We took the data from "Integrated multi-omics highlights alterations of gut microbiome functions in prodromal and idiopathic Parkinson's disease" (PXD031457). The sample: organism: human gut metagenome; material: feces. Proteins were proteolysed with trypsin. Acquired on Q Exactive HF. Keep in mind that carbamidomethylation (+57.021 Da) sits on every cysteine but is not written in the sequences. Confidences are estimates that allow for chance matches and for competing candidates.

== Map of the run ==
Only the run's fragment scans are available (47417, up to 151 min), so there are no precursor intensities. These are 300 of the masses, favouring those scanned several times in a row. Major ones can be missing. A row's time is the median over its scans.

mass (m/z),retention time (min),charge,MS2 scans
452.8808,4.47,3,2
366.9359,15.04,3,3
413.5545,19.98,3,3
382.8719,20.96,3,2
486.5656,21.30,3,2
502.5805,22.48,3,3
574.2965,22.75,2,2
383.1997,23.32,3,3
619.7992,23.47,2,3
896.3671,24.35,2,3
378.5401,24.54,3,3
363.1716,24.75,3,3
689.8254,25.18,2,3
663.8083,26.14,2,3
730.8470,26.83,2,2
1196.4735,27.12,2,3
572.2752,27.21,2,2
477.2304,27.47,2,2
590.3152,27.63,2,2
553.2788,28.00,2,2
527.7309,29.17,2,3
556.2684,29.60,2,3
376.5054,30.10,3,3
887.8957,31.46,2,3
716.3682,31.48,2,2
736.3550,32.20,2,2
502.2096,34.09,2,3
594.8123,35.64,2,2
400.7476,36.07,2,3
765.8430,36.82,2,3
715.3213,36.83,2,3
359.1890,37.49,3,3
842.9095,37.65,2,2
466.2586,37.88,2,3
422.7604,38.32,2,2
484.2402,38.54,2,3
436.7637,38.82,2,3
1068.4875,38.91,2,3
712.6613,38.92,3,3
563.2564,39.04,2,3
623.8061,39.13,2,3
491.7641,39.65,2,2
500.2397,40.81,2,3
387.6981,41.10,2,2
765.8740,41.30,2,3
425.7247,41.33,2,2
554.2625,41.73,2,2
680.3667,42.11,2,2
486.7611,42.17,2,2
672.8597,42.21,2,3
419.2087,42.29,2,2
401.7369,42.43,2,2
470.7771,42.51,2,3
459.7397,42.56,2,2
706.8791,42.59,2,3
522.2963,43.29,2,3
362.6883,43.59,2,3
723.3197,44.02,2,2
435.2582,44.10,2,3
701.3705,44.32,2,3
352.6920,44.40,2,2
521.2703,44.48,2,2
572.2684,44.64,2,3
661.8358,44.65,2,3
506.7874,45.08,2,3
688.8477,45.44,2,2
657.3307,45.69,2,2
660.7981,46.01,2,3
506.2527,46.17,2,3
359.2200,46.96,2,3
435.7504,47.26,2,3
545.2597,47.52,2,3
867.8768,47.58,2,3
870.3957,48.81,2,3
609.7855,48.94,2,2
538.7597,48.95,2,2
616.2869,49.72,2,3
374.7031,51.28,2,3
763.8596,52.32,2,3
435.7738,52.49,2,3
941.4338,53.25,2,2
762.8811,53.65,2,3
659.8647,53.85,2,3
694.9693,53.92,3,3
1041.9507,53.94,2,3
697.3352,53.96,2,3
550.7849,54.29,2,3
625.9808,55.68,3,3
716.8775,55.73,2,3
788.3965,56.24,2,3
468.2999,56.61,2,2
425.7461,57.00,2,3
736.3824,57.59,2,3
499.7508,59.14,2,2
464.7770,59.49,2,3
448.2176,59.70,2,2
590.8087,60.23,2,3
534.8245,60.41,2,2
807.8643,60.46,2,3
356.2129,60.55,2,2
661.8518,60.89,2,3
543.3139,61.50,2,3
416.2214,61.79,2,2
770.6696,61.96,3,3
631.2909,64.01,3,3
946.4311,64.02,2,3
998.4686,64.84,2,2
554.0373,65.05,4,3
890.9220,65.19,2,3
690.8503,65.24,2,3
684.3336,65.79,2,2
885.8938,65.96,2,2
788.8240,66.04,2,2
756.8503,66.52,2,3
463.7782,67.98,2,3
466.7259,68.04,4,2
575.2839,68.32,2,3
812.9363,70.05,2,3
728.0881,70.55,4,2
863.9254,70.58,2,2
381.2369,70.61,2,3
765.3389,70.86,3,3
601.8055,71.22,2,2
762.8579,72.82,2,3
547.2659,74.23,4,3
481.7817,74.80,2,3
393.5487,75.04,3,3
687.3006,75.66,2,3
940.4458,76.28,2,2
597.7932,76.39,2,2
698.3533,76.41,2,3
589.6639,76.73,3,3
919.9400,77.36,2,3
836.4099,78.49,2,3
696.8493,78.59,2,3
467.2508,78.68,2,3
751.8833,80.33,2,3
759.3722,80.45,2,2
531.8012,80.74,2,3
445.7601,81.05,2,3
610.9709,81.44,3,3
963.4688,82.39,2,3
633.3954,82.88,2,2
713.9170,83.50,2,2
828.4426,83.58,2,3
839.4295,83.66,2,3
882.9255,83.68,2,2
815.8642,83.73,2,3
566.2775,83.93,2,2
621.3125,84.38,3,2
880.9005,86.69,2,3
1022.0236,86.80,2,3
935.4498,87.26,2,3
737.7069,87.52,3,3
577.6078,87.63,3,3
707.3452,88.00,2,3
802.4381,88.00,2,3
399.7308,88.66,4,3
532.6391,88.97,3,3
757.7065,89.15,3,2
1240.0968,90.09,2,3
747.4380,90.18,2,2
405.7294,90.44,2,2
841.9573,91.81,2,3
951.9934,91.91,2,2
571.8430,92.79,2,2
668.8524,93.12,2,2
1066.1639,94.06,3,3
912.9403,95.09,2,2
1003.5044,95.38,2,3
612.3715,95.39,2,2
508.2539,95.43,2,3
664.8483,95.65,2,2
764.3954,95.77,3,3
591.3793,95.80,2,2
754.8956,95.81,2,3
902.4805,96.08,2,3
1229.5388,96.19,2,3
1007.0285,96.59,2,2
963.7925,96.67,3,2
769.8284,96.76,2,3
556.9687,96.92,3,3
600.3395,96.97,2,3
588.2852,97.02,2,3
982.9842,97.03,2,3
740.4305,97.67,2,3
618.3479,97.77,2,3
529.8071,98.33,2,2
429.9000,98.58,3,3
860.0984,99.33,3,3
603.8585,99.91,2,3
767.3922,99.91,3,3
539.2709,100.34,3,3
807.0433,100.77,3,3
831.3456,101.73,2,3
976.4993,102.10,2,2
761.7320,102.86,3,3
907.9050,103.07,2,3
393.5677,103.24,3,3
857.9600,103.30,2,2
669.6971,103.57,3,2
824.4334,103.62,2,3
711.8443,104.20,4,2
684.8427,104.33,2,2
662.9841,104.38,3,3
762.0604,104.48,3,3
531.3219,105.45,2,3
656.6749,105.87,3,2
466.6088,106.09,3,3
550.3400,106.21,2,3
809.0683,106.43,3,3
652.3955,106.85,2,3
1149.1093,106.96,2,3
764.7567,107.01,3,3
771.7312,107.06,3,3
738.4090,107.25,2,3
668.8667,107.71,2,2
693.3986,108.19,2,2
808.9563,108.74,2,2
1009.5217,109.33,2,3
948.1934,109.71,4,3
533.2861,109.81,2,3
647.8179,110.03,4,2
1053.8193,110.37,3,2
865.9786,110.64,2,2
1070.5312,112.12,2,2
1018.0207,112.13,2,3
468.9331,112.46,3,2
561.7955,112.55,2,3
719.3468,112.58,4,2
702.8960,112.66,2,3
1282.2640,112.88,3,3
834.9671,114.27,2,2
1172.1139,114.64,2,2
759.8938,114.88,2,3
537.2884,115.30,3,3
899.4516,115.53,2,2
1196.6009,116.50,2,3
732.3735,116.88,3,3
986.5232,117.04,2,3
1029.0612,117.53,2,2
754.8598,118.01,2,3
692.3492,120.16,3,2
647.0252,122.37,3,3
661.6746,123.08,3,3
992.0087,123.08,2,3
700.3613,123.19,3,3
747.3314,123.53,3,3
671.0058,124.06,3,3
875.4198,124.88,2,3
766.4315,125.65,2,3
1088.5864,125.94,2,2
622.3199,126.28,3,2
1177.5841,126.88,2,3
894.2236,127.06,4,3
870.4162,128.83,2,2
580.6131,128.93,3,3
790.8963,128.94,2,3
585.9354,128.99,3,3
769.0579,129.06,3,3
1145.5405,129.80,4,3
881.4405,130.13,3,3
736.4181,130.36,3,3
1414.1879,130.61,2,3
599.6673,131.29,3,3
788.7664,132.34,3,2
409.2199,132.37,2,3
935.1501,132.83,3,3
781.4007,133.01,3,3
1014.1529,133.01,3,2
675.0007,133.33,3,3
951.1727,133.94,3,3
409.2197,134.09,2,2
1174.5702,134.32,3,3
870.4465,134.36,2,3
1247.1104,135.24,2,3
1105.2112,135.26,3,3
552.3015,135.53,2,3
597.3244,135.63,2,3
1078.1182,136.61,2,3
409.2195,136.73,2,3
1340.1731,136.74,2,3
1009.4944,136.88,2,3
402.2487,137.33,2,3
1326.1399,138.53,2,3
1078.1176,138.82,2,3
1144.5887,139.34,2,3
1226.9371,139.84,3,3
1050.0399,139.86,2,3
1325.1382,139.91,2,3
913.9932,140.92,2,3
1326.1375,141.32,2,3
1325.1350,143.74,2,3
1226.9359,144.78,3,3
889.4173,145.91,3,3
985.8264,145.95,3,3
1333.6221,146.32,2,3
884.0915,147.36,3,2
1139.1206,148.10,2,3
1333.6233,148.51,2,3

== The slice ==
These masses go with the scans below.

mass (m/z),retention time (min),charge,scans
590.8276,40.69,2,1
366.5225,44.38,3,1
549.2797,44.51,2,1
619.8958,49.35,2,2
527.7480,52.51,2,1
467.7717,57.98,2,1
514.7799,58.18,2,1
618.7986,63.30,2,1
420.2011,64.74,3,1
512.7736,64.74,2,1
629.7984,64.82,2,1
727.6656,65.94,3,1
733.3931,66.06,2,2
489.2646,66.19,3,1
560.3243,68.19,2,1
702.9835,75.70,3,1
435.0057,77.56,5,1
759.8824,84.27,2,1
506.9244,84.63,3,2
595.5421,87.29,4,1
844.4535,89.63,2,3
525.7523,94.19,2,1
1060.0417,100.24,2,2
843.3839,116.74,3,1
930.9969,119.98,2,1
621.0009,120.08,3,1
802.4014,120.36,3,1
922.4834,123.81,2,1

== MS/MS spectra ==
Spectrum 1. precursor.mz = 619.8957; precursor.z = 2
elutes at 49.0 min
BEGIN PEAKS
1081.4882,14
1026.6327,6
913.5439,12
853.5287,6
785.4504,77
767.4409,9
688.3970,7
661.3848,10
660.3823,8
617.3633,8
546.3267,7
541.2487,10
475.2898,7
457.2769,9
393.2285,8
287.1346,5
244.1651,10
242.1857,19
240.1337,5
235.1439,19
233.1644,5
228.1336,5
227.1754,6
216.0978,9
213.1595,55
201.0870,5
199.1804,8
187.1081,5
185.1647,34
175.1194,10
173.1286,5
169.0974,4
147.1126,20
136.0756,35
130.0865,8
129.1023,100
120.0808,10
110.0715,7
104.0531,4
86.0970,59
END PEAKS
Matched peaks: 86.0970 -> Imm-L/I, 129.1023 -> y1-18, 130.0865 -> y1-17, 147.1126 -> y1, 169.0974 -> internal PA, 185.1647 -> a2, 199.1804 -> internal LI-28, 213.1595 -> b2, 216.0978 -> internal GTG, 227.1754 -> internal LI, 240.1337 -> internal PAA, 242.1857 -> y2-18, 287.1346 -> internal AGTG, 393.2285 -> y9(2+), 457.2769 -> y10(2+), 475.2898 -> y5, 546.3267 -> y6, 617.3633 -> y7, 688.3970 -> y8, 767.4409 -> y9-18, 785.4504 -> y9, 913.5439 -> y10, 1026.6327 -> y11
Proposed peptide: VLIKPAAAGTGLK
Conf.: 65%
Alternative assignments: VLLKPAAAGTGLK (35%)
I/L variants: identical fragment masses.

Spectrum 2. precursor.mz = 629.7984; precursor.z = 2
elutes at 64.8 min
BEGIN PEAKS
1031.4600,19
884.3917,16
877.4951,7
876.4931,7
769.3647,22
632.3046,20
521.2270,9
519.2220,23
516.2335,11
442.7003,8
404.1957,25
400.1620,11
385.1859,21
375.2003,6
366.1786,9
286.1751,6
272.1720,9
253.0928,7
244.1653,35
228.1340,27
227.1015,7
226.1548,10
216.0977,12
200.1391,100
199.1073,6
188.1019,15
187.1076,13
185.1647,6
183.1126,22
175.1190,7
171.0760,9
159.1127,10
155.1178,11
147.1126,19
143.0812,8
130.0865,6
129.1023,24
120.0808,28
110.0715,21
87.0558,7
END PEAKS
Matched peaks: 87.0558 -> a1, 110.0715 -> Imm-H, 120.0808 -> Imm-F, 129.1023 -> y1-18, 130.0865 -> y1-17, 147.1126 -> y1, 200.1391 -> a2, 226.1548 -> y2-18, 228.1340 -> b2, 244.1653 -> y2, 253.0928 -> internal DH, 366.1786 -> internal DHI, 375.2003 -> b3, 385.1859 -> y6(2+), 400.1620 -> internal FDH, 404.1957 -> y3, 442.7003 -> y7(2+), 516.2335 -> y8(2+), 519.2220 -> y4, 632.3046 -> y5, 769.3647 -> y6, 884.3917 -> y7, 1031.4600 -> y8
Proposed peptide: NLFDHIDCPK
Conf.: 99%

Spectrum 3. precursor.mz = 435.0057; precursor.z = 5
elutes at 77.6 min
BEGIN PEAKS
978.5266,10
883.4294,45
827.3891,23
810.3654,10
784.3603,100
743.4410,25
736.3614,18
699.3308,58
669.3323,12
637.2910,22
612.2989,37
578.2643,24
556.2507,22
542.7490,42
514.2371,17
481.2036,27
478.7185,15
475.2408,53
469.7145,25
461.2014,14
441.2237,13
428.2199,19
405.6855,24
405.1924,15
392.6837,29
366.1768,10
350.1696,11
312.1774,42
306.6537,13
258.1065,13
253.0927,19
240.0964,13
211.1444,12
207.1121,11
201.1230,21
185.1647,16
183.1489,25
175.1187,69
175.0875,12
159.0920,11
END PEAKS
Matched peaks: 175.1187 -> y1, 240.0964 -> internal EQ-18, 253.0927 -> internal HD, 258.1065 -> internal EQ, 306.6537 -> y4(2+), 312.1774 -> y2, 350.1696 -> y5(2+), 366.1768 -> internal HDI, 392.6837 -> b7(2+), 405.1924 -> y6-18(2+), 405.6855 -> y6-17(2+), 441.2237 -> b4, 469.7145 -> y7-18(2+), 475.2408 -> y3, 478.7185 -> y7(2+), 481.2036 -> internal HDID, 514.2371 -> y8(2+), 542.7490 -> y9(2+), 556.2507 -> b5, 578.2643 -> y10(2+), 612.2989 -> y4, 669.3323 -> b6, 699.3308 -> y5, 784.3603 -> b7, 810.3654 -> y6-17, 827.3891 -> y6, 883.4294 -> b8
Proposed peptide: FGVHDIDVMAGAEQSHYHR at M+2
Conf.: 99%

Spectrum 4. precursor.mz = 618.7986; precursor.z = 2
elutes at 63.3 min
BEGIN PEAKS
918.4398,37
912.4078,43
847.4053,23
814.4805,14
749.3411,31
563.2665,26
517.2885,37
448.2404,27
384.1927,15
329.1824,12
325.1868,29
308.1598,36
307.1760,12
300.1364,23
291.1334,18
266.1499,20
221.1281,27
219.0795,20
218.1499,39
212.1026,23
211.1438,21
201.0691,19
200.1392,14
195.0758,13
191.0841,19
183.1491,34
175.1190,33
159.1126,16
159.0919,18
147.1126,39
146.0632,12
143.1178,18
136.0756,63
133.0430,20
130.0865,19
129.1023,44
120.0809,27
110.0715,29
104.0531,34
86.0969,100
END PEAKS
Matched peaks: 86.0969 -> Imm-L/I, 129.1023 -> y1-18, 130.0865 -> y1-17, 136.0756 -> Imm-Y, 147.1126 -> y1, 159.0919 -> Imm-W, 183.1491 -> internal PL-28, 195.0758 -> b2-17, 200.1392 -> y2-18, 211.1438 -> internal PL, 212.1026 -> b2, 218.1499 -> y2, 307.1760 -> b3-18, 308.1598 -> b3-17, 325.1868 -> b3, 329.1824 -> y3-18, 448.2404 -> y4, 563.2665 -> y5, 749.3411 -> y6, 912.4078 -> y7
Proposed peptide: NPLYWDTEAK
Conf.: 99%

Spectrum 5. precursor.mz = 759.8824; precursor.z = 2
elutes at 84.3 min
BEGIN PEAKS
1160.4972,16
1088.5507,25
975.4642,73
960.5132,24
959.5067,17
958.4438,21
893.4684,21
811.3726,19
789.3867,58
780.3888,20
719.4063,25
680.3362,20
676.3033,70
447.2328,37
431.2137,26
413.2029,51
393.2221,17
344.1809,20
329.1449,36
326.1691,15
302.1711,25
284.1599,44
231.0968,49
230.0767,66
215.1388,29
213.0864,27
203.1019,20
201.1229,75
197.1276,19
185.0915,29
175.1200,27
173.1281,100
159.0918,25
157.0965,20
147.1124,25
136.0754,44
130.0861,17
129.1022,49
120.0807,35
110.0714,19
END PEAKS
Matched peaks: 110.0714 -> Imm-H, 129.1022 -> y1-18, 130.0861 -> y1-17, 136.0754 -> Imm-Y, 147.1124 -> y1, 159.0918 -> Imm-W, 173.1281 -> a2, 197.1276 -> internal IT-18, 201.1229 -> b2, 203.1019 -> internal TE-28, 213.0864 -> internal TE-18, 215.1388 -> internal IT, 230.0767 -> internal GGD, 231.0968 -> internal TE, 284.1599 -> b3-18, 302.1711 -> b3, 326.1691 -> internal ITE-18, 344.1809 -> internal ITE, 413.2029 -> b4-18, 431.2137 -> b4, 447.2328 -> y3, 676.3033 -> y6, 789.3867 -> y7, 958.4438 -> y8-17, 975.4642 -> y8, 1088.5507 -> y9
Proposed peptide: SITELWLGGDHYK
Conf.: 65%
Alternative assignments: SLTEIWLGGDHYK (35%)
I/L variants: identical fragment masses.

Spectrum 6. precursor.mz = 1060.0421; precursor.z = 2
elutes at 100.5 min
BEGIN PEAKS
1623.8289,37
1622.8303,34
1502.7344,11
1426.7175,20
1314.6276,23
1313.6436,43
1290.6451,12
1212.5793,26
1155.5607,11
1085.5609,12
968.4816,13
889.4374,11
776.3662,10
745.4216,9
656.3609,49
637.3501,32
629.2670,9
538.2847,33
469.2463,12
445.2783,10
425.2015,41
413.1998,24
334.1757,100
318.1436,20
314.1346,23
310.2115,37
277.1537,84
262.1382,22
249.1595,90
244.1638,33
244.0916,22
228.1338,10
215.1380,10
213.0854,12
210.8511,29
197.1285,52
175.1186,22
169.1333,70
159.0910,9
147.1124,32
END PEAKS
Matched peaks: 147.1124 -> y1, 169.1333 -> internal PV-28, 197.1285 -> internal PV, 215.1380 -> internal LT, 249.1595 -> a2, 262.1382 -> y2, 277.1537 -> b2, 310.2115 -> internal PVL, 318.1436 -> internal GYP, 334.1757 -> b3, 425.2015 -> y3, 538.2847 -> y4, 637.3501 -> y5, 1155.5607 -> y10, 1212.5793 -> y11, 1313.6436 -> y12, 1426.7175 -> y13, 1622.8303 -> y15, 1623.8289 -> y15 isotope
Proposed peptide: LYGYPVLTGGTCTVVIYDK
Conf.: 99%

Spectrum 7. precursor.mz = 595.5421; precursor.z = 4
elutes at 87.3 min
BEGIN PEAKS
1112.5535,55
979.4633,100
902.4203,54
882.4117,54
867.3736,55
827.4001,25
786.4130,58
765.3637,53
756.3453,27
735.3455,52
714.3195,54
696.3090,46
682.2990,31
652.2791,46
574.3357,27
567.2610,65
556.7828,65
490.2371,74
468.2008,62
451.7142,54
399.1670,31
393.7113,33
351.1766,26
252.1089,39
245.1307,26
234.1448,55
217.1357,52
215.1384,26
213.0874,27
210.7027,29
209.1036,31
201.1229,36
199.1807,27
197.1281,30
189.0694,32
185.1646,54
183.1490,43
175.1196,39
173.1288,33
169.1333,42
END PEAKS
Matched peaks: 209.1036 -> b2, 234.1448 -> y2, 451.7142 -> y8(2+), 468.2008 -> b5, 556.7828 -> y10(2+), 652.2791 -> y6, 682.2990 -> b7, 765.3637 -> y7, 867.3736 -> b9, 902.4203 -> y8, 1112.5535 -> y10
Proposed peptide: AHAGMVDGQLMGVPIHLSSEDSK
Conf.: 90%

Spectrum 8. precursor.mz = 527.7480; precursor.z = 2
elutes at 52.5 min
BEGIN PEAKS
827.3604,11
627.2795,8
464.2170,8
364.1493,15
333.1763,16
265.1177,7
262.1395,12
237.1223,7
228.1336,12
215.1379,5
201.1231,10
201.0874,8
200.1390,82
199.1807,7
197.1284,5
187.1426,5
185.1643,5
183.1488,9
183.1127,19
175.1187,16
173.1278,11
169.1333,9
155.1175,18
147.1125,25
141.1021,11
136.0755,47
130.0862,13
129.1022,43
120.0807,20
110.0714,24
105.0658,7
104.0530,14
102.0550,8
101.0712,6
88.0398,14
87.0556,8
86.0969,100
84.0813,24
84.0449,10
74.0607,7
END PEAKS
Matched peaks: 84.0449 -> Imm-E-18, 84.0813 -> Imm-K-17, 86.0969 -> Imm-L/I, 87.0556 -> a1, 88.0398 -> Imm-D, 102.0550 -> Imm-E, 104.0530 -> Imm-M, 129.1022 -> y1-18, 130.0862 -> y1-17, 136.0755 -> Imm-Y, 147.1125 -> y1, 200.1390 -> a2, 201.0874 -> internal AE, 228.1336 -> b2, 262.1395 -> y2, 333.1763 -> y3, 364.1493 -> internal AEY, 464.2170 -> y4, 627.2795 -> y5, 827.3604 -> y7
Proposed peptide: NIAEYMADK
Conf.: 99%

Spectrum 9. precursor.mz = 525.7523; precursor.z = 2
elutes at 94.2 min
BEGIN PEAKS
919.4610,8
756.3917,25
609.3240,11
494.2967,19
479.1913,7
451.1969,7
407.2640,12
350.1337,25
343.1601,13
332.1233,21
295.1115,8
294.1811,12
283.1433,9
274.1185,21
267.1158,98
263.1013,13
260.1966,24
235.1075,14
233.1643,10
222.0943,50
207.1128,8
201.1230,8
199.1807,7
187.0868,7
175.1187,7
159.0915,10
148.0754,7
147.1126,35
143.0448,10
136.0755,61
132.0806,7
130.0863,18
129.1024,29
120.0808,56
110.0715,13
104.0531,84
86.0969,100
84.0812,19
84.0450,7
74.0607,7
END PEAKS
Matched peaks: 84.0812 -> Imm-K-17, 86.0969 -> Imm-L/I, 104.0531 -> Imm-M, 120.0808 -> Imm-F, 129.1024 -> y1-18, 130.0863 -> y1-17, 136.0755 -> Imm-Y, 147.1126 -> y1, 207.1128 -> internal SF-28, 235.1075 -> internal SF, 260.1966 -> y2, 263.1013 -> internal FD, 267.1158 -> a2, 295.1115 -> b2, 332.1233 -> internal FDS-18, 350.1337 -> internal FDS, 407.2640 -> y3, 494.2967 -> y4, 609.3240 -> y5, 756.3917 -> y6, 919.4610 -> y7
Proposed peptide: MYFDSFLK
Conf.: 99%

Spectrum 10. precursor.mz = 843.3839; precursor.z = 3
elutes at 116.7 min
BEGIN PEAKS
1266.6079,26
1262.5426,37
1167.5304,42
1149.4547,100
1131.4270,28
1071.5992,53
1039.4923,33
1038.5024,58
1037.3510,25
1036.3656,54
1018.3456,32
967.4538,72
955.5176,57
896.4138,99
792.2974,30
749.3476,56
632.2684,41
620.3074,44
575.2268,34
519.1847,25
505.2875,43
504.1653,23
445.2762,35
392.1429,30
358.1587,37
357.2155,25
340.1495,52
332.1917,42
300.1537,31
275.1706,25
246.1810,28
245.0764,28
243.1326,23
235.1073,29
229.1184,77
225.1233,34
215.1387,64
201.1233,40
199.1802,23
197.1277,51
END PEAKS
Matched peaks: 201.1233 -> internal DL-28, 229.1184 -> internal DL, 245.0764 -> b2, 246.1810 -> y2, 300.1537 -> internal VEA, 340.1495 -> b3-18, 357.2155 -> y3-17, 358.1587 -> b3, 392.1429 -> internal FED, 505.2875 -> y4, 519.1847 -> internal KDCD, 575.2268 -> b9(2+), 620.3074 -> y5, 749.3476 -> y6, 896.4138 -> y7, 967.4538 -> y8, 1018.3456 -> b8-18, 1036.3656 -> b8, 1038.5024 -> y9, 1131.4270 -> b9-18, 1149.4547 -> b9, 1167.5304 -> y10, 1262.5426 -> b10, 1266.6079 -> y11
Proposed peptide: EDLCKDCDLIVEAAFEDMQVK
Conf.: 99%

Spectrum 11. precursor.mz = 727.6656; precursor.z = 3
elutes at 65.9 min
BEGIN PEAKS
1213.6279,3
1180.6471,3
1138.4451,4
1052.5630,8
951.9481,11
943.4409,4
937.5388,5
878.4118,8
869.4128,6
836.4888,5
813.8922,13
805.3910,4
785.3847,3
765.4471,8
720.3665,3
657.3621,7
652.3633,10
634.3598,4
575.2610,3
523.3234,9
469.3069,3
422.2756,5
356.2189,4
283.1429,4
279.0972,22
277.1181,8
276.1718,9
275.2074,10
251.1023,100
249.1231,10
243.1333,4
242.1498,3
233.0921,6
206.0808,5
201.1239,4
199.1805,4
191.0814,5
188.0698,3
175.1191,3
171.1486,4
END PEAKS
Matched peaks: 243.1333 -> internal IE, 249.1231 -> internal TF, 251.1023 -> a2, 275.2074 -> y2, 276.1718 -> internal FK, 277.1181 -> internal FE, 279.0972 -> b2, 422.2756 -> y3, 523.3234 -> y4, 634.3598 -> y5-18, 652.3633 -> y5, 765.4471 -> y6, 785.3847 -> y13(2+), 813.8922 -> y14(2+), 836.4888 -> y7, 869.4128 -> y15-18(2+), 878.4118 -> y15(2+), 937.5388 -> y8, 943.4409 -> y16-17(2+), 951.9481 -> y16(2+), 1052.5630 -> y9, 1180.6471 -> y10
Proposed peptide: DYFEGNCDKDTAIETFKK
Conf.: 99%

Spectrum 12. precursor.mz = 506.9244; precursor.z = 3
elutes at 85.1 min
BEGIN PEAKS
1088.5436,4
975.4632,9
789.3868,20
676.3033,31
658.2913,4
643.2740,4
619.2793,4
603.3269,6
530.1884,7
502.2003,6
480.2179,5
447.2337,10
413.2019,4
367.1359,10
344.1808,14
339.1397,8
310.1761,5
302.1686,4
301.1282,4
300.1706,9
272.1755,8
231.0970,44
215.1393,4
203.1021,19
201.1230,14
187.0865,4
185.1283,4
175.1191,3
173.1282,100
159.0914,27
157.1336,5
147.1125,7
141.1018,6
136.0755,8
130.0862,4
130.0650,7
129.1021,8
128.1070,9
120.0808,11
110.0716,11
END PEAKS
Matched peaks: 110.0716 -> Imm-H, 129.1021 -> y1-18, 130.0862 -> y1-17, 136.0755 -> Imm-Y, 147.1125 -> y1, 159.0914 -> Imm-W, 173.1282 -> a2, 201.1230 -> b2, 203.1021 -> internal TE-28, 215.1393 -> internal IT, 231.0970 -> internal TE, 272.1755 -> internal LW-28, 300.1706 -> internal LW, 301.1282 -> internal HY, 302.1686 -> b3, 310.1761 -> y2, 344.1808 -> internal ITE, 367.1359 -> internal GGDH, 413.2019 -> b4-18, 447.2337 -> y3, 619.2793 -> y5, 658.2913 -> y6-18, 676.3033 -> y6, 789.3868 -> y7, 975.4632 -> y8, 1088.5436 -> y9
Proposed peptide: SITELWLGGDHYK
Conf.: 65%
Alternative assignments: SLTEIWLGGDHYK (35%)
I/L variants: identical fragment masses.

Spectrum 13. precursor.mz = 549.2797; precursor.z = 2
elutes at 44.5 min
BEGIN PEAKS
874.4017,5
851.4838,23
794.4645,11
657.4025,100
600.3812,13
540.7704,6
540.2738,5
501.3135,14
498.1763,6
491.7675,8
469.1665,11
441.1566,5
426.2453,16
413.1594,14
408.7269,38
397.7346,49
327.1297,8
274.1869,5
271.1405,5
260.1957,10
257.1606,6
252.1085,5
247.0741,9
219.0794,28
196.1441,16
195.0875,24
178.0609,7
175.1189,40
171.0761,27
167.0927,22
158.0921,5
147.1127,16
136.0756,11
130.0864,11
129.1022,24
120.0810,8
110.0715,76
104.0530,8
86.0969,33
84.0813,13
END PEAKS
Matched peaks: 86.0969 -> Imm-L/I, 104.0530 -> Imm-M, 110.0715 -> Imm-H, 158.0921 -> y1-17, 167.0927 -> internal GH-28, 175.1189 -> y1, 195.0875 -> internal GH, 219.0794 -> a2, 247.0741 -> b2, 252.1085 -> internal GHG, 257.1606 -> y2-17, 271.1405 -> internal GVN, 274.1869 -> y2, 397.7346 -> y7(2+), 413.1594 -> a4, 426.2453 -> y8(2+), 441.1566 -> b4, 491.7675 -> y9(2+), 498.1763 -> b5, 501.3135 -> y4, 540.2738 -> p-18(2+), 540.7704 -> p-17(2+), 600.3812 -> y5, 657.4025 -> y6, 794.4645 -> y7, 851.4838 -> y8
Proposed peptide: DMGHGVNLVR
Conf.: 99%

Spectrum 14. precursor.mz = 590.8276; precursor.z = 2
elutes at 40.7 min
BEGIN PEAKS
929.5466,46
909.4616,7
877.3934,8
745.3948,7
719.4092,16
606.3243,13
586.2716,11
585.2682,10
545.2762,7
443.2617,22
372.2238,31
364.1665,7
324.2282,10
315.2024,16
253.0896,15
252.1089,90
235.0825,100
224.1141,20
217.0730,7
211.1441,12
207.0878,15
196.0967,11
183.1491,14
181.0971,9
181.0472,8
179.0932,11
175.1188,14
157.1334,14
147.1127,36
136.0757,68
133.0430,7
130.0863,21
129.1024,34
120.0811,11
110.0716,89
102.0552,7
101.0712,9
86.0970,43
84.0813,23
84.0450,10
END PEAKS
Matched peaks: 84.0813 -> Imm-K-17, 86.0970 -> Imm-L/I, 110.0716 -> Imm-H, 129.1024 -> y1-18, 130.0863 -> y1-17, 136.0757 -> Imm-Y, 147.1127 -> y1, 183.1491 -> internal PI-28, 211.1441 -> internal PI, 224.1141 -> a2, 235.0825 -> b2-17, 252.1089 -> b2, 315.2024 -> y3, 324.2282 -> internal PIL, 372.2238 -> y4, 443.2617 -> y5, 606.3243 -> y6, 719.4092 -> y7, 929.5466 -> y9
Proposed peptide: NHPILYAGPAK
Conf.: 99%

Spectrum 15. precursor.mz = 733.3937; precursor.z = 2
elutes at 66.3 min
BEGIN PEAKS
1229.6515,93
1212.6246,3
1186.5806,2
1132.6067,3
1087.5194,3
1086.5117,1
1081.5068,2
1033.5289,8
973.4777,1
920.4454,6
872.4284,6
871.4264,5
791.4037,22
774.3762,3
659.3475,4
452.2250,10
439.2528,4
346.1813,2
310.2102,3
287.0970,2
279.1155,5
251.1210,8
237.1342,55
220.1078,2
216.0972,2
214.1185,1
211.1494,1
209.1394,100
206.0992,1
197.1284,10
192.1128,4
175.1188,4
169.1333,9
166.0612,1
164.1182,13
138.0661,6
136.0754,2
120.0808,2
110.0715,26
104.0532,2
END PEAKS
Matched peaks: 110.0715 -> Imm-H, 136.0754 -> Imm-Y, 169.1333 -> internal VP-28, 175.1188 -> y1, 197.1284 -> internal VP, 209.1394 -> a2, 237.1342 -> b2, 310.2102 -> internal PVI, 439.2528 -> internal PVIE, 452.2250 -> y4, 774.3762 -> y7-17, 791.4037 -> y7, 920.4454 -> y8, 1033.5289 -> y9, 1132.6067 -> y10, 1212.6246 -> y11-17, 1229.6515 -> y11
Proposed peptide: HVPVIEPIEGGYR
Conf.: 99%
Likely also present: MFVNTPDAIEGNR (2+), giving 279.1155 -> b2, 346.1813 -> y3, 659.3475 -> y6, 871.4264 -> y8, 1086.5117 -> y10

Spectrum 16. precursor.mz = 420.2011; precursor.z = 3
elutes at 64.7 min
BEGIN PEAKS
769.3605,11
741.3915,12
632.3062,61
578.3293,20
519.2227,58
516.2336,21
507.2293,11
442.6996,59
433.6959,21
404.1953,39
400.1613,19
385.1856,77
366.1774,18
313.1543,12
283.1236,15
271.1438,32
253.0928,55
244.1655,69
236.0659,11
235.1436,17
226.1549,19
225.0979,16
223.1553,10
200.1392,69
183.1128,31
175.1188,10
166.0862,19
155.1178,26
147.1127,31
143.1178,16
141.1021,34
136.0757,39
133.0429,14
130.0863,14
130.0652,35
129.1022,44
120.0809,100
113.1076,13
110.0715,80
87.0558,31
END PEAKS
The same neutral mass as scan 2, in a different charge state and at about the same time. The peaks in common include scan 2's y2, y3, y4, y5, y6, y6(2+), y7(2+) and y8(2+).
Matched peaks: 87.0558 -> a1, 110.0715 -> Imm-H, 120.0809 -> Imm-F, 129.1022 -> y1-18, 130.0863 -> y1-17, 133.0429 -> Imm-C(cam), 147.1127 -> y1, 200.1392 -> a2, 225.0979 -> internal DH-28, 226.1549 -> y2-18, 244.1655 -> y2, 253.0928 -> internal DH, 366.1774 -> internal DHI, 385.1856 -> y6(2+), 400.1613 -> internal FDH, 404.1953 -> y3, 433.6959 -> y7-18(2+), 442.6996 -> y7(2+), 507.2293 -> y8-18(2+), 516.2336 -> y8(2+), 519.2227 -> y4, 632.3062 -> y5, 769.3605 -> y6
Proposed peptide: NLFDHIDCPK
Conf.: 99%

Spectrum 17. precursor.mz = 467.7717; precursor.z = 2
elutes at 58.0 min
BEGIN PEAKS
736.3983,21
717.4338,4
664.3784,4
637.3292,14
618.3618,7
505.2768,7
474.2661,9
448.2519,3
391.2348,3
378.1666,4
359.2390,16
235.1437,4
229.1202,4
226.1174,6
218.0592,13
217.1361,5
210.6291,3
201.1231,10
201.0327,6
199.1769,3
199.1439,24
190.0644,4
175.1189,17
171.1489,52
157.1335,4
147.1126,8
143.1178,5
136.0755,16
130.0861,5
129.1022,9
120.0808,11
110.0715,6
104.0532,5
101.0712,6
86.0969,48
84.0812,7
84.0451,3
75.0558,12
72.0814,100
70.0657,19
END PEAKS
Matched peaks: 72.0814 -> Imm-V, 86.0969 -> Imm-L/I, 136.0755 -> Imm-Y, 171.1489 -> a2, 175.1189 -> y1, 199.1439 -> b2, 201.1231 -> internal DL-28, 229.1202 -> internal DL, 359.2390 -> y3, 378.1666 -> internal VYD, 474.2661 -> y4, 637.3292 -> y5, 736.3983 -> y6
Proposed peptide: VVVYDLAR
Conf.: 99%

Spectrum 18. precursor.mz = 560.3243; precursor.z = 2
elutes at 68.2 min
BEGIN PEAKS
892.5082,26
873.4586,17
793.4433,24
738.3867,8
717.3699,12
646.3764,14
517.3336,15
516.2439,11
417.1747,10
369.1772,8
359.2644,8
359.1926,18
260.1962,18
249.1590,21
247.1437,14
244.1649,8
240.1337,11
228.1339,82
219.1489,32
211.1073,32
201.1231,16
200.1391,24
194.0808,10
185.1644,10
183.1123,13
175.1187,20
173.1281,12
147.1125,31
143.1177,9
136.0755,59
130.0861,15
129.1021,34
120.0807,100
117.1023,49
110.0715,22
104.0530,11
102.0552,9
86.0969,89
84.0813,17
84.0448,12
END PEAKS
Matched peaks: 84.0448 -> Imm-E-18, 84.0813 -> Imm-K-17, 86.0969 -> Imm-L/I, 102.0552 -> Imm-E, 120.0807 -> Imm-F, 129.1021 -> y1-18, 130.0861 -> y1-17, 147.1125 -> y1, 173.1281 -> internal TV-28, 183.1123 -> internal TV-18, 200.1391 -> a2, 201.1231 -> internal TV, 211.1073 -> b2-17, 219.1489 -> internal VF-28, 228.1339 -> b2, 247.1437 -> internal VF, 260.1962 -> y2, 359.2644 -> y3, 517.3336 -> y5, 646.3764 -> y6, 793.4433 -> y7, 892.5082 -> y8
Proposed peptide: VQVFEGTVLK
Conf.: 99%

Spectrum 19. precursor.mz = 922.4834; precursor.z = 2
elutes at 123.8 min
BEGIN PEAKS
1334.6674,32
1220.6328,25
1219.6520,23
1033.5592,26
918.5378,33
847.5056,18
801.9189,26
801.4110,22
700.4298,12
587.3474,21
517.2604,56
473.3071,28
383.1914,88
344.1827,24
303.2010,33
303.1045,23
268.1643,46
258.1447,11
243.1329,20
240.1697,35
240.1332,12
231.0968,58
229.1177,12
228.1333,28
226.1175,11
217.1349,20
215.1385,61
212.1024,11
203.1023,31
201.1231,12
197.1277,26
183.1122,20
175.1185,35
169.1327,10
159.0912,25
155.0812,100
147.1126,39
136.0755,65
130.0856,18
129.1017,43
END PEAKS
Matched peaks: 129.1017 -> y1-18, 130.0856 -> y1-17, 147.1126 -> y1, 159.0912 -> Imm-W, 215.1385 -> a2, 228.1333 -> internal GIG, 243.1329 -> b2, 268.1643 -> internal IPG, 303.2010 -> y3, 383.1914 -> internal PGID, 473.3071 -> y5, 587.3474 -> y6, 700.4298 -> y7, 801.4110 -> y15(2+), 801.9189 -> y15(2+) isotope, 847.5056 -> y8, 918.5378 -> y9, 1033.5592 -> y10, 1219.6520 -> y11, 1334.6674 -> y12
Proposed peptide: EIPGIDWDAFLNGIGVK
Conf.: 99%

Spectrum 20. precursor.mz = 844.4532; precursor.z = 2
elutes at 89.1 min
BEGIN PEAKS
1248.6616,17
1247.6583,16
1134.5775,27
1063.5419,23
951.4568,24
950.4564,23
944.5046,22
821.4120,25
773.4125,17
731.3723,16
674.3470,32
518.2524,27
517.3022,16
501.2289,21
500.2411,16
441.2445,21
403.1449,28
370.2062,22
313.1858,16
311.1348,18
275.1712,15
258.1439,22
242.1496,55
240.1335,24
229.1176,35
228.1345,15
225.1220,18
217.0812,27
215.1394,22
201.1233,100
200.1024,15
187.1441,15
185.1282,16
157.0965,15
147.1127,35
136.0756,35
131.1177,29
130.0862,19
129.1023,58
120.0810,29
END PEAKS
Matched peaks: 120.0810 -> Imm-F, 129.1023 -> y1-18, 130.0862 -> y1-17, 147.1127 -> y1, 225.1220 -> b2-17, 242.1496 -> b2, 313.1858 -> internal QAL, 370.2062 -> b3, 441.2445 -> b4, 500.2411 -> y4-18, 501.2289 -> y4-17, 518.2524 -> y4, 674.3470 -> y6, 821.4120 -> y7, 950.4564 -> y8, 951.4568 -> y8 isotope, 1063.5419 -> y9, 1134.5775 -> y10, 1247.6583 -> y11, 1248.6616 -> y11 isotope
Proposed peptide: LQQALALEFGVQQDK
Conf.: 98%

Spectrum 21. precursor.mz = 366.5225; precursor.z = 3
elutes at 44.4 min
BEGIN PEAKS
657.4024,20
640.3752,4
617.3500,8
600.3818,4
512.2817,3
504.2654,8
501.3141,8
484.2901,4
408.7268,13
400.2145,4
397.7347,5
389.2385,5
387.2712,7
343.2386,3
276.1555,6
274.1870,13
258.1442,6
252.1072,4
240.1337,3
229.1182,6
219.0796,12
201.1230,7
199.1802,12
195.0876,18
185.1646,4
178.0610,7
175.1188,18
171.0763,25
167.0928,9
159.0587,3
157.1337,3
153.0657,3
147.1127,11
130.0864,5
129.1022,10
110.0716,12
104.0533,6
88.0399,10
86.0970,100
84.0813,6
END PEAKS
Same neutral mass as scan 13, in a different charge state and at about the same time. Recurring here: scan 13's y1, y2, y4, y5, y6 and y7(2+).
Matched peaks: 86.0970 -> Imm-L/I, 88.0399 -> a1, 104.0533 -> Imm-M, 110.0716 -> Imm-H, 167.0928 -> internal GH-28, 175.1188 -> y1, 195.0876 -> internal GH, 219.0796 -> a2, 252.1072 -> internal GHG, 274.1870 -> y2, 387.2712 -> y3, 397.7347 -> y7(2+), 484.2901 -> y4-17, 501.3141 -> y4, 600.3818 -> y5, 640.3752 -> y6-17, 657.4024 -> y6
Proposed peptide: DMGHGVNLVR
Conf.: 99%

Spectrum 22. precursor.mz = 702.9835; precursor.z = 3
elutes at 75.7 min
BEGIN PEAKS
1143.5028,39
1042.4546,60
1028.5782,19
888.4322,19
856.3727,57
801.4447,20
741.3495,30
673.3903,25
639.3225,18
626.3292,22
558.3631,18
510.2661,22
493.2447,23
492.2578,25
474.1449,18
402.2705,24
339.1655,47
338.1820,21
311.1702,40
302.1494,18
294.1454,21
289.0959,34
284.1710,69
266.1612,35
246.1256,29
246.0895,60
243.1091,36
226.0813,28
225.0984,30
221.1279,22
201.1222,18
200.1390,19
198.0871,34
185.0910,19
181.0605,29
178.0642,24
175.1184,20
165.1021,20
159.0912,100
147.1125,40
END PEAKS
Matched peaks: no ion series assigned
Proposed peptide: no peptide assigned
Seems to contain ions of: MNMNLQDGVALAK (2+), giving 147.1125 -> y1, 246.0895 -> b2, 402.2705 -> y4, 558.3631 -> y6, 673.3903 -> y7, 801.4447 -> y8, 1028.5782 -> y10

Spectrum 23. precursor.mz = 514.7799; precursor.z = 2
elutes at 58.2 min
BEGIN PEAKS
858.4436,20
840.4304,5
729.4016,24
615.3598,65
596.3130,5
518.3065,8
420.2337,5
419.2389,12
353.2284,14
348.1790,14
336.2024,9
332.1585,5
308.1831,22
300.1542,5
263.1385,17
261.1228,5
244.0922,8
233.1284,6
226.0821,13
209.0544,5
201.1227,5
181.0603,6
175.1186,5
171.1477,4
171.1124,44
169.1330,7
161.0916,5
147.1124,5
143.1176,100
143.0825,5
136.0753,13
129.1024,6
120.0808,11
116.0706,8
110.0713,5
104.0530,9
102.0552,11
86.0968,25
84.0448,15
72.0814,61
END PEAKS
Matched peaks: 72.0814 -> Imm-V, 84.0448 -> Imm-E-18, 102.0552 -> Imm-E, 120.0808 -> Imm-F, 143.1176 -> a2, 171.1124 -> b2, 226.0821 -> internal EN-18, 244.0922 -> internal EN, 263.1385 -> y2, 300.1542 -> b3, 308.1831 -> y5(2+), 353.2284 -> internal PVR, 419.2389 -> y3, 518.3065 -> y4, 615.3598 -> y5, 729.4016 -> y6, 840.4304 -> y7-18, 858.4436 -> y7
Proposed peptide: AVENPVRPF
Conf.: 99%

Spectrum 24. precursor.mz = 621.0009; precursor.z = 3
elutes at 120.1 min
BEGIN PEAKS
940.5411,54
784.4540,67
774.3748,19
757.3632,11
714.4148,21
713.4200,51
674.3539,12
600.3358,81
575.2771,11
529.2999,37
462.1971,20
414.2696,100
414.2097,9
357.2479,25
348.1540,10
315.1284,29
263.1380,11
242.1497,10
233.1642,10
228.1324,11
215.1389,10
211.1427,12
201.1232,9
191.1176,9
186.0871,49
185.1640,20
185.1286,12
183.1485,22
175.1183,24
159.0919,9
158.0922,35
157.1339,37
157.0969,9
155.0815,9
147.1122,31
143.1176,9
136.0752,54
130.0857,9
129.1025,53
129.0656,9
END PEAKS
Matched peaks: 129.1025 -> y1-18, 130.0857 -> y1-17, 147.1122 -> y1, 155.0815 -> internal GP, 157.0969 -> internal GV, 157.1339 -> internal AI-28, 158.0922 -> a2, 183.1485 -> internal PL-28, 185.1286 -> internal AI, 186.0871 -> b2, 211.1427 -> internal PL, 228.1324 -> internal GVA, 242.1497 -> internal LQ, 315.1284 -> b3, 348.1540 -> internal AEF, 357.2479 -> y3, 414.2696 -> y4, 462.1971 -> b4, 529.2999 -> y5, 575.2771 -> b5, 600.3358 -> y6, 713.4200 -> y7, 774.3748 -> b7, 784.4540 -> y8, 940.5411 -> y10
Proposed peptide: NAEFLQAFGVAIADGPLK
Conf.: 99%

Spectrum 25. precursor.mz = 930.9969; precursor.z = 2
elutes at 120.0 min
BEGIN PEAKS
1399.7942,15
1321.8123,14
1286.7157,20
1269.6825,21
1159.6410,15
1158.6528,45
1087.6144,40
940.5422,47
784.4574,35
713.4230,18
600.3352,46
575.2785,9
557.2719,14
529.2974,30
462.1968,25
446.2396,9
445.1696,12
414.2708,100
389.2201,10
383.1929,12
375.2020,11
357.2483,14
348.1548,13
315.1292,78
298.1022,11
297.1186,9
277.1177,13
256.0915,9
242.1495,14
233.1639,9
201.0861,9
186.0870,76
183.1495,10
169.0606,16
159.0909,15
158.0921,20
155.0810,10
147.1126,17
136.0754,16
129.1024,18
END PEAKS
Same neutral mass as scan 24, at another charge and at about the same time. Recurring here: that scan's y1, y3, y4, y5, y6, y7, y8 and y10.
Matched peaks: 129.1024 -> y1-18, 147.1126 -> y1, 155.0810 -> internal GP, 158.0921 -> a2, 169.0606 -> b2-17, 186.0870 -> b2, 201.0861 -> internal AE, 242.1495 -> internal LQ, 277.1177 -> internal EF, 297.1186 -> b3-18, 298.1022 -> b3-17, 315.1292 -> b3, 348.1548 -> internal AEF, 357.2483 -> y3, 375.2020 -> internal AFGV, 383.1929 -> internal DGPL, 389.2201 -> internal FLQ, 414.2708 -> y4, 445.1696 -> b4-17, 462.1968 -> b4, 529.2974 -> y5, 557.2719 -> b5-18, 575.2785 -> b5, 600.3352 -> y6, 713.4230 -> y7, 784.4574 -> y8, 940.5422 -> y10, 1087.6144 -> y11, 1158.6528 -> y12, 1269.6825 -> y13-17, 1286.7157 -> y13, 1399.7942 -> y14
Proposed peptide: NAEFLQAFGVAIADGPLK
Conf.: 99%

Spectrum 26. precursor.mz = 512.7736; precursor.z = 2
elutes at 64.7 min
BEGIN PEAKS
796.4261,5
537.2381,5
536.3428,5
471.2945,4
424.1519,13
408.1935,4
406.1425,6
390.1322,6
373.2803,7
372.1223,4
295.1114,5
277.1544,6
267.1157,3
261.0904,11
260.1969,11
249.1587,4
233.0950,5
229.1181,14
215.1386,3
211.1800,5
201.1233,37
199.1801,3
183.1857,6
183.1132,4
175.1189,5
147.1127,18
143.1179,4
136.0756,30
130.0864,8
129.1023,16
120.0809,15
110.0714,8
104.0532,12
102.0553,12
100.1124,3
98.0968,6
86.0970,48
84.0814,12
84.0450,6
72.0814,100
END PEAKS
Matched peaks: 72.0814 -> Imm-V, 84.0450 -> Imm-E-18, 84.0814 -> Imm-K-17, 86.0970 -> Imm-L/I, 102.0553 -> Imm-E, 104.0532 -> Imm-M, 129.1023 -> y1-18, 130.0864 -> y1-17, 136.0756 -> Imm-Y, 147.1127 -> y1, 201.1233 -> a2, 229.1181 -> b2, 233.0950 -> internal EM-28, 249.1587 -> internal YL-28, 260.1969 -> y2, 261.0904 -> internal EM, 267.1157 -> internal MY-28, 277.1544 -> internal YL, 295.1114 -> internal MY, 372.1223 -> internal EEM-18, 373.2803 -> y3, 390.1322 -> internal EEM, 406.1425 -> internal EMY-18, 408.1935 -> internal MYL, 424.1519 -> internal EMY, 536.3428 -> y4, 537.2381 -> internal EMYL, 796.4261 -> y6
Proposed peptide: VEEMYLIK
Conf.: 99%

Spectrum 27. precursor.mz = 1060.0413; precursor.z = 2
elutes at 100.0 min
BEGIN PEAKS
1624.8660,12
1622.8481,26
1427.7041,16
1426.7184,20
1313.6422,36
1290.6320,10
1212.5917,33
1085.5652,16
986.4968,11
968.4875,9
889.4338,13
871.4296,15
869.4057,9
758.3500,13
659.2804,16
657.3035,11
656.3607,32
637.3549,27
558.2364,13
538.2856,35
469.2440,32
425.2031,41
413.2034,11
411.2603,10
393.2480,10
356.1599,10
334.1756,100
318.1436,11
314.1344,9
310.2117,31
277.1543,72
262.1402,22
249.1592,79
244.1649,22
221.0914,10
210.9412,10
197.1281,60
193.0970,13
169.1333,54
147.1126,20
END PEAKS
The same precursor as scan 6. Recurring here: scan 6's y2, y3, y4, y5, y11, y12, y13 and y15.
Matched peaks: 147.1126 -> y1, 169.1333 -> internal PV-28, 193.0970 -> internal YG-28, 197.1281 -> internal PV, 221.0914 -> internal YG, 249.1592 -> a2, 262.1402 -> y2, 277.1543 -> b2, 310.2117 -> internal PVL, 318.1436 -> internal GYP, 334.1756 -> b3, 411.2603 -> internal PVLT, 425.2031 -> y3, 538.2856 -> y4, 637.3549 -> y5, 1212.5917 -> y11, 1313.6422 -> y12, 1426.7184 -> y13, 1622.8481 -> y15
Proposed peptide: LYGYPVLTGGTCTVVIYDK
Conf.: 99%

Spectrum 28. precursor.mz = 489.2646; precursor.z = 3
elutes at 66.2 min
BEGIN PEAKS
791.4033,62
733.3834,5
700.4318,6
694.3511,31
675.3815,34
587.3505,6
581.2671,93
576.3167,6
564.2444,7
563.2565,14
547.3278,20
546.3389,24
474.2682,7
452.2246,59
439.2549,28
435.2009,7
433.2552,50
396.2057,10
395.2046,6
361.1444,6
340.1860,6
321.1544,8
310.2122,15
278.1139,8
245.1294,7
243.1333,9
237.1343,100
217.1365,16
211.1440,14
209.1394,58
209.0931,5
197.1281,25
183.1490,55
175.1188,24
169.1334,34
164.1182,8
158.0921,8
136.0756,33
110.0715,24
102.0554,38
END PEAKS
Same neutral mass as scan 15, at another charge and at about the same time. Recurring here: that scan's b2, y1, y4 and y7.
Matched peaks: 102.0554 -> Imm-E, 110.0715 -> Imm-H, 136.0756 -> Imm-Y, 158.0921 -> y1-17, 169.1334 -> internal VP-28, 175.1188 -> y1, 183.1490 -> internal PI-28, 197.1281 -> internal VP, 209.1394 -> a2, 211.1440 -> internal PI, 237.1343 -> b2, 243.1333 -> internal IE, 278.1139 -> internal GGY, 310.2122 -> internal PVI, 321.1544 -> y2-17, 340.1860 -> internal IEP, 395.2046 -> y3, 396.2057 -> y7(2+), 433.2552 -> b4, 435.2009 -> y4-17, 439.2549 -> internal PVIE, 452.2246 -> y4, 546.3389 -> b5, 563.2565 -> y5-18, 564.2444 -> y5-17, 581.2671 -> y5, 675.3815 -> b6, 694.3511 -> y6, 791.4033 -> y7
Proposed peptide: HVPVIEPIEGGYR
Conf.: 99%

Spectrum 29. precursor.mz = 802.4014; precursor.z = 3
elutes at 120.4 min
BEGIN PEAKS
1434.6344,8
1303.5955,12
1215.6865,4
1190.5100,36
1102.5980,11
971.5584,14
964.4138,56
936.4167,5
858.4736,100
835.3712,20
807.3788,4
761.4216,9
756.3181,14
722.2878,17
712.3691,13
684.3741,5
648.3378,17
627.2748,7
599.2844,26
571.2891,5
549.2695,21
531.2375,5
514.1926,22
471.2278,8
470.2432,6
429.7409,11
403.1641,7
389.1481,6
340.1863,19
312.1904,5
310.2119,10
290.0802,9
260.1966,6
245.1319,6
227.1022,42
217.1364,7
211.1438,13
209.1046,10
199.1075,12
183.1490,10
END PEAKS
Matched peaks: 183.1490 -> internal IP-28, 199.1075 -> internal EP-28, 209.1046 -> b2, 211.1438 -> internal IP, 217.1364 -> internal IM-28, 227.1022 -> internal EP, 245.1319 -> internal IM, 260.1966 -> y2, 290.0802 -> internal CE, 310.2119 -> internal PLV, 340.1863 -> internal IEP, 389.1481 -> internal VCE, 403.1641 -> internal CEI, 429.7409 -> y7(2+), 470.2432 -> internal PLVC, 471.2278 -> internal PEIM, 514.1926 -> internal PDWD, 531.2375 -> b9(2+), 549.2695 -> y4, 599.2844 -> internal PLVCE, 627.2748 -> internal PDWDI, 648.3378 -> y5, 712.3691 -> internal PLVCEI, 722.2878 -> b6, 756.3181 -> internal PDWDIE, 761.4216 -> y6, 807.3788 -> a7, 835.3712 -> b7, 858.4736 -> y7, 936.4167 -> a8, 964.4138 -> b8, 971.5584 -> y8, 1102.5980 -> y9, 1190.5100 -> b10, 1215.6865 -> y10, 1303.5955 -> b11, 1434.6344 -> b12
Proposed peptide: AHPDWDIEPEIMIPLVCEIK
Conf.: 99%

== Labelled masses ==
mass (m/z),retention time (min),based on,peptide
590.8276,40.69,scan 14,NHPILYAGPAK
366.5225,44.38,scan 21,DMGHGVNLVR
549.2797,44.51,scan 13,DMGHGVNLVR
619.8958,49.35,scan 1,VLIKPAAAGTGLK (I or L uncertain)
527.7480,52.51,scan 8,NIAEYMADK
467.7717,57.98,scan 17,VVVYDLAR
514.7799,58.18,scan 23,AVENPVRPF
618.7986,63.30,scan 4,NPLYWDTEAK
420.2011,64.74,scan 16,NLFDHIDCPK
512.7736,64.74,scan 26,VEEMYLIK
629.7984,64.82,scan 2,NLFDHIDCPK
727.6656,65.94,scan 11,DYFEGNCDKDTAIETFKK
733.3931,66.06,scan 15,HVPVIEPIEGGYR
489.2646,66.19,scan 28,HVPVIEPIEGGYR
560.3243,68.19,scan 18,VQVFEGTVLK
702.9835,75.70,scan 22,unknown
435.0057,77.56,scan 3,FGVHDIDVMAGAEQSHYHR at M+2
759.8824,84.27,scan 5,SITELWLGGDHYK (I or L uncertain)
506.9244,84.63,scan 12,SITELWLGGDHYK (I or L uncertain)
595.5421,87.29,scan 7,AHAGMVDGQLMGVPIHLSSEDSK
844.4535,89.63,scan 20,LQQALALEFGVQQDK
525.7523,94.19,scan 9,MYFDSFLK
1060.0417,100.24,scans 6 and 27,LYGYPVLTGGTCTVVIYDK
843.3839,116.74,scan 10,EDLCKDCDLIVEAAFEDMQVK
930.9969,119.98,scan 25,NAEFLQAFGVAIADGPLK
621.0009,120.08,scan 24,NAEFLQAFGVAIADGPLK
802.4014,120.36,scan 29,AHPDWDIEPEIMIPLVCEIK
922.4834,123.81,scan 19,EIPGIDWDAFLNGIGVK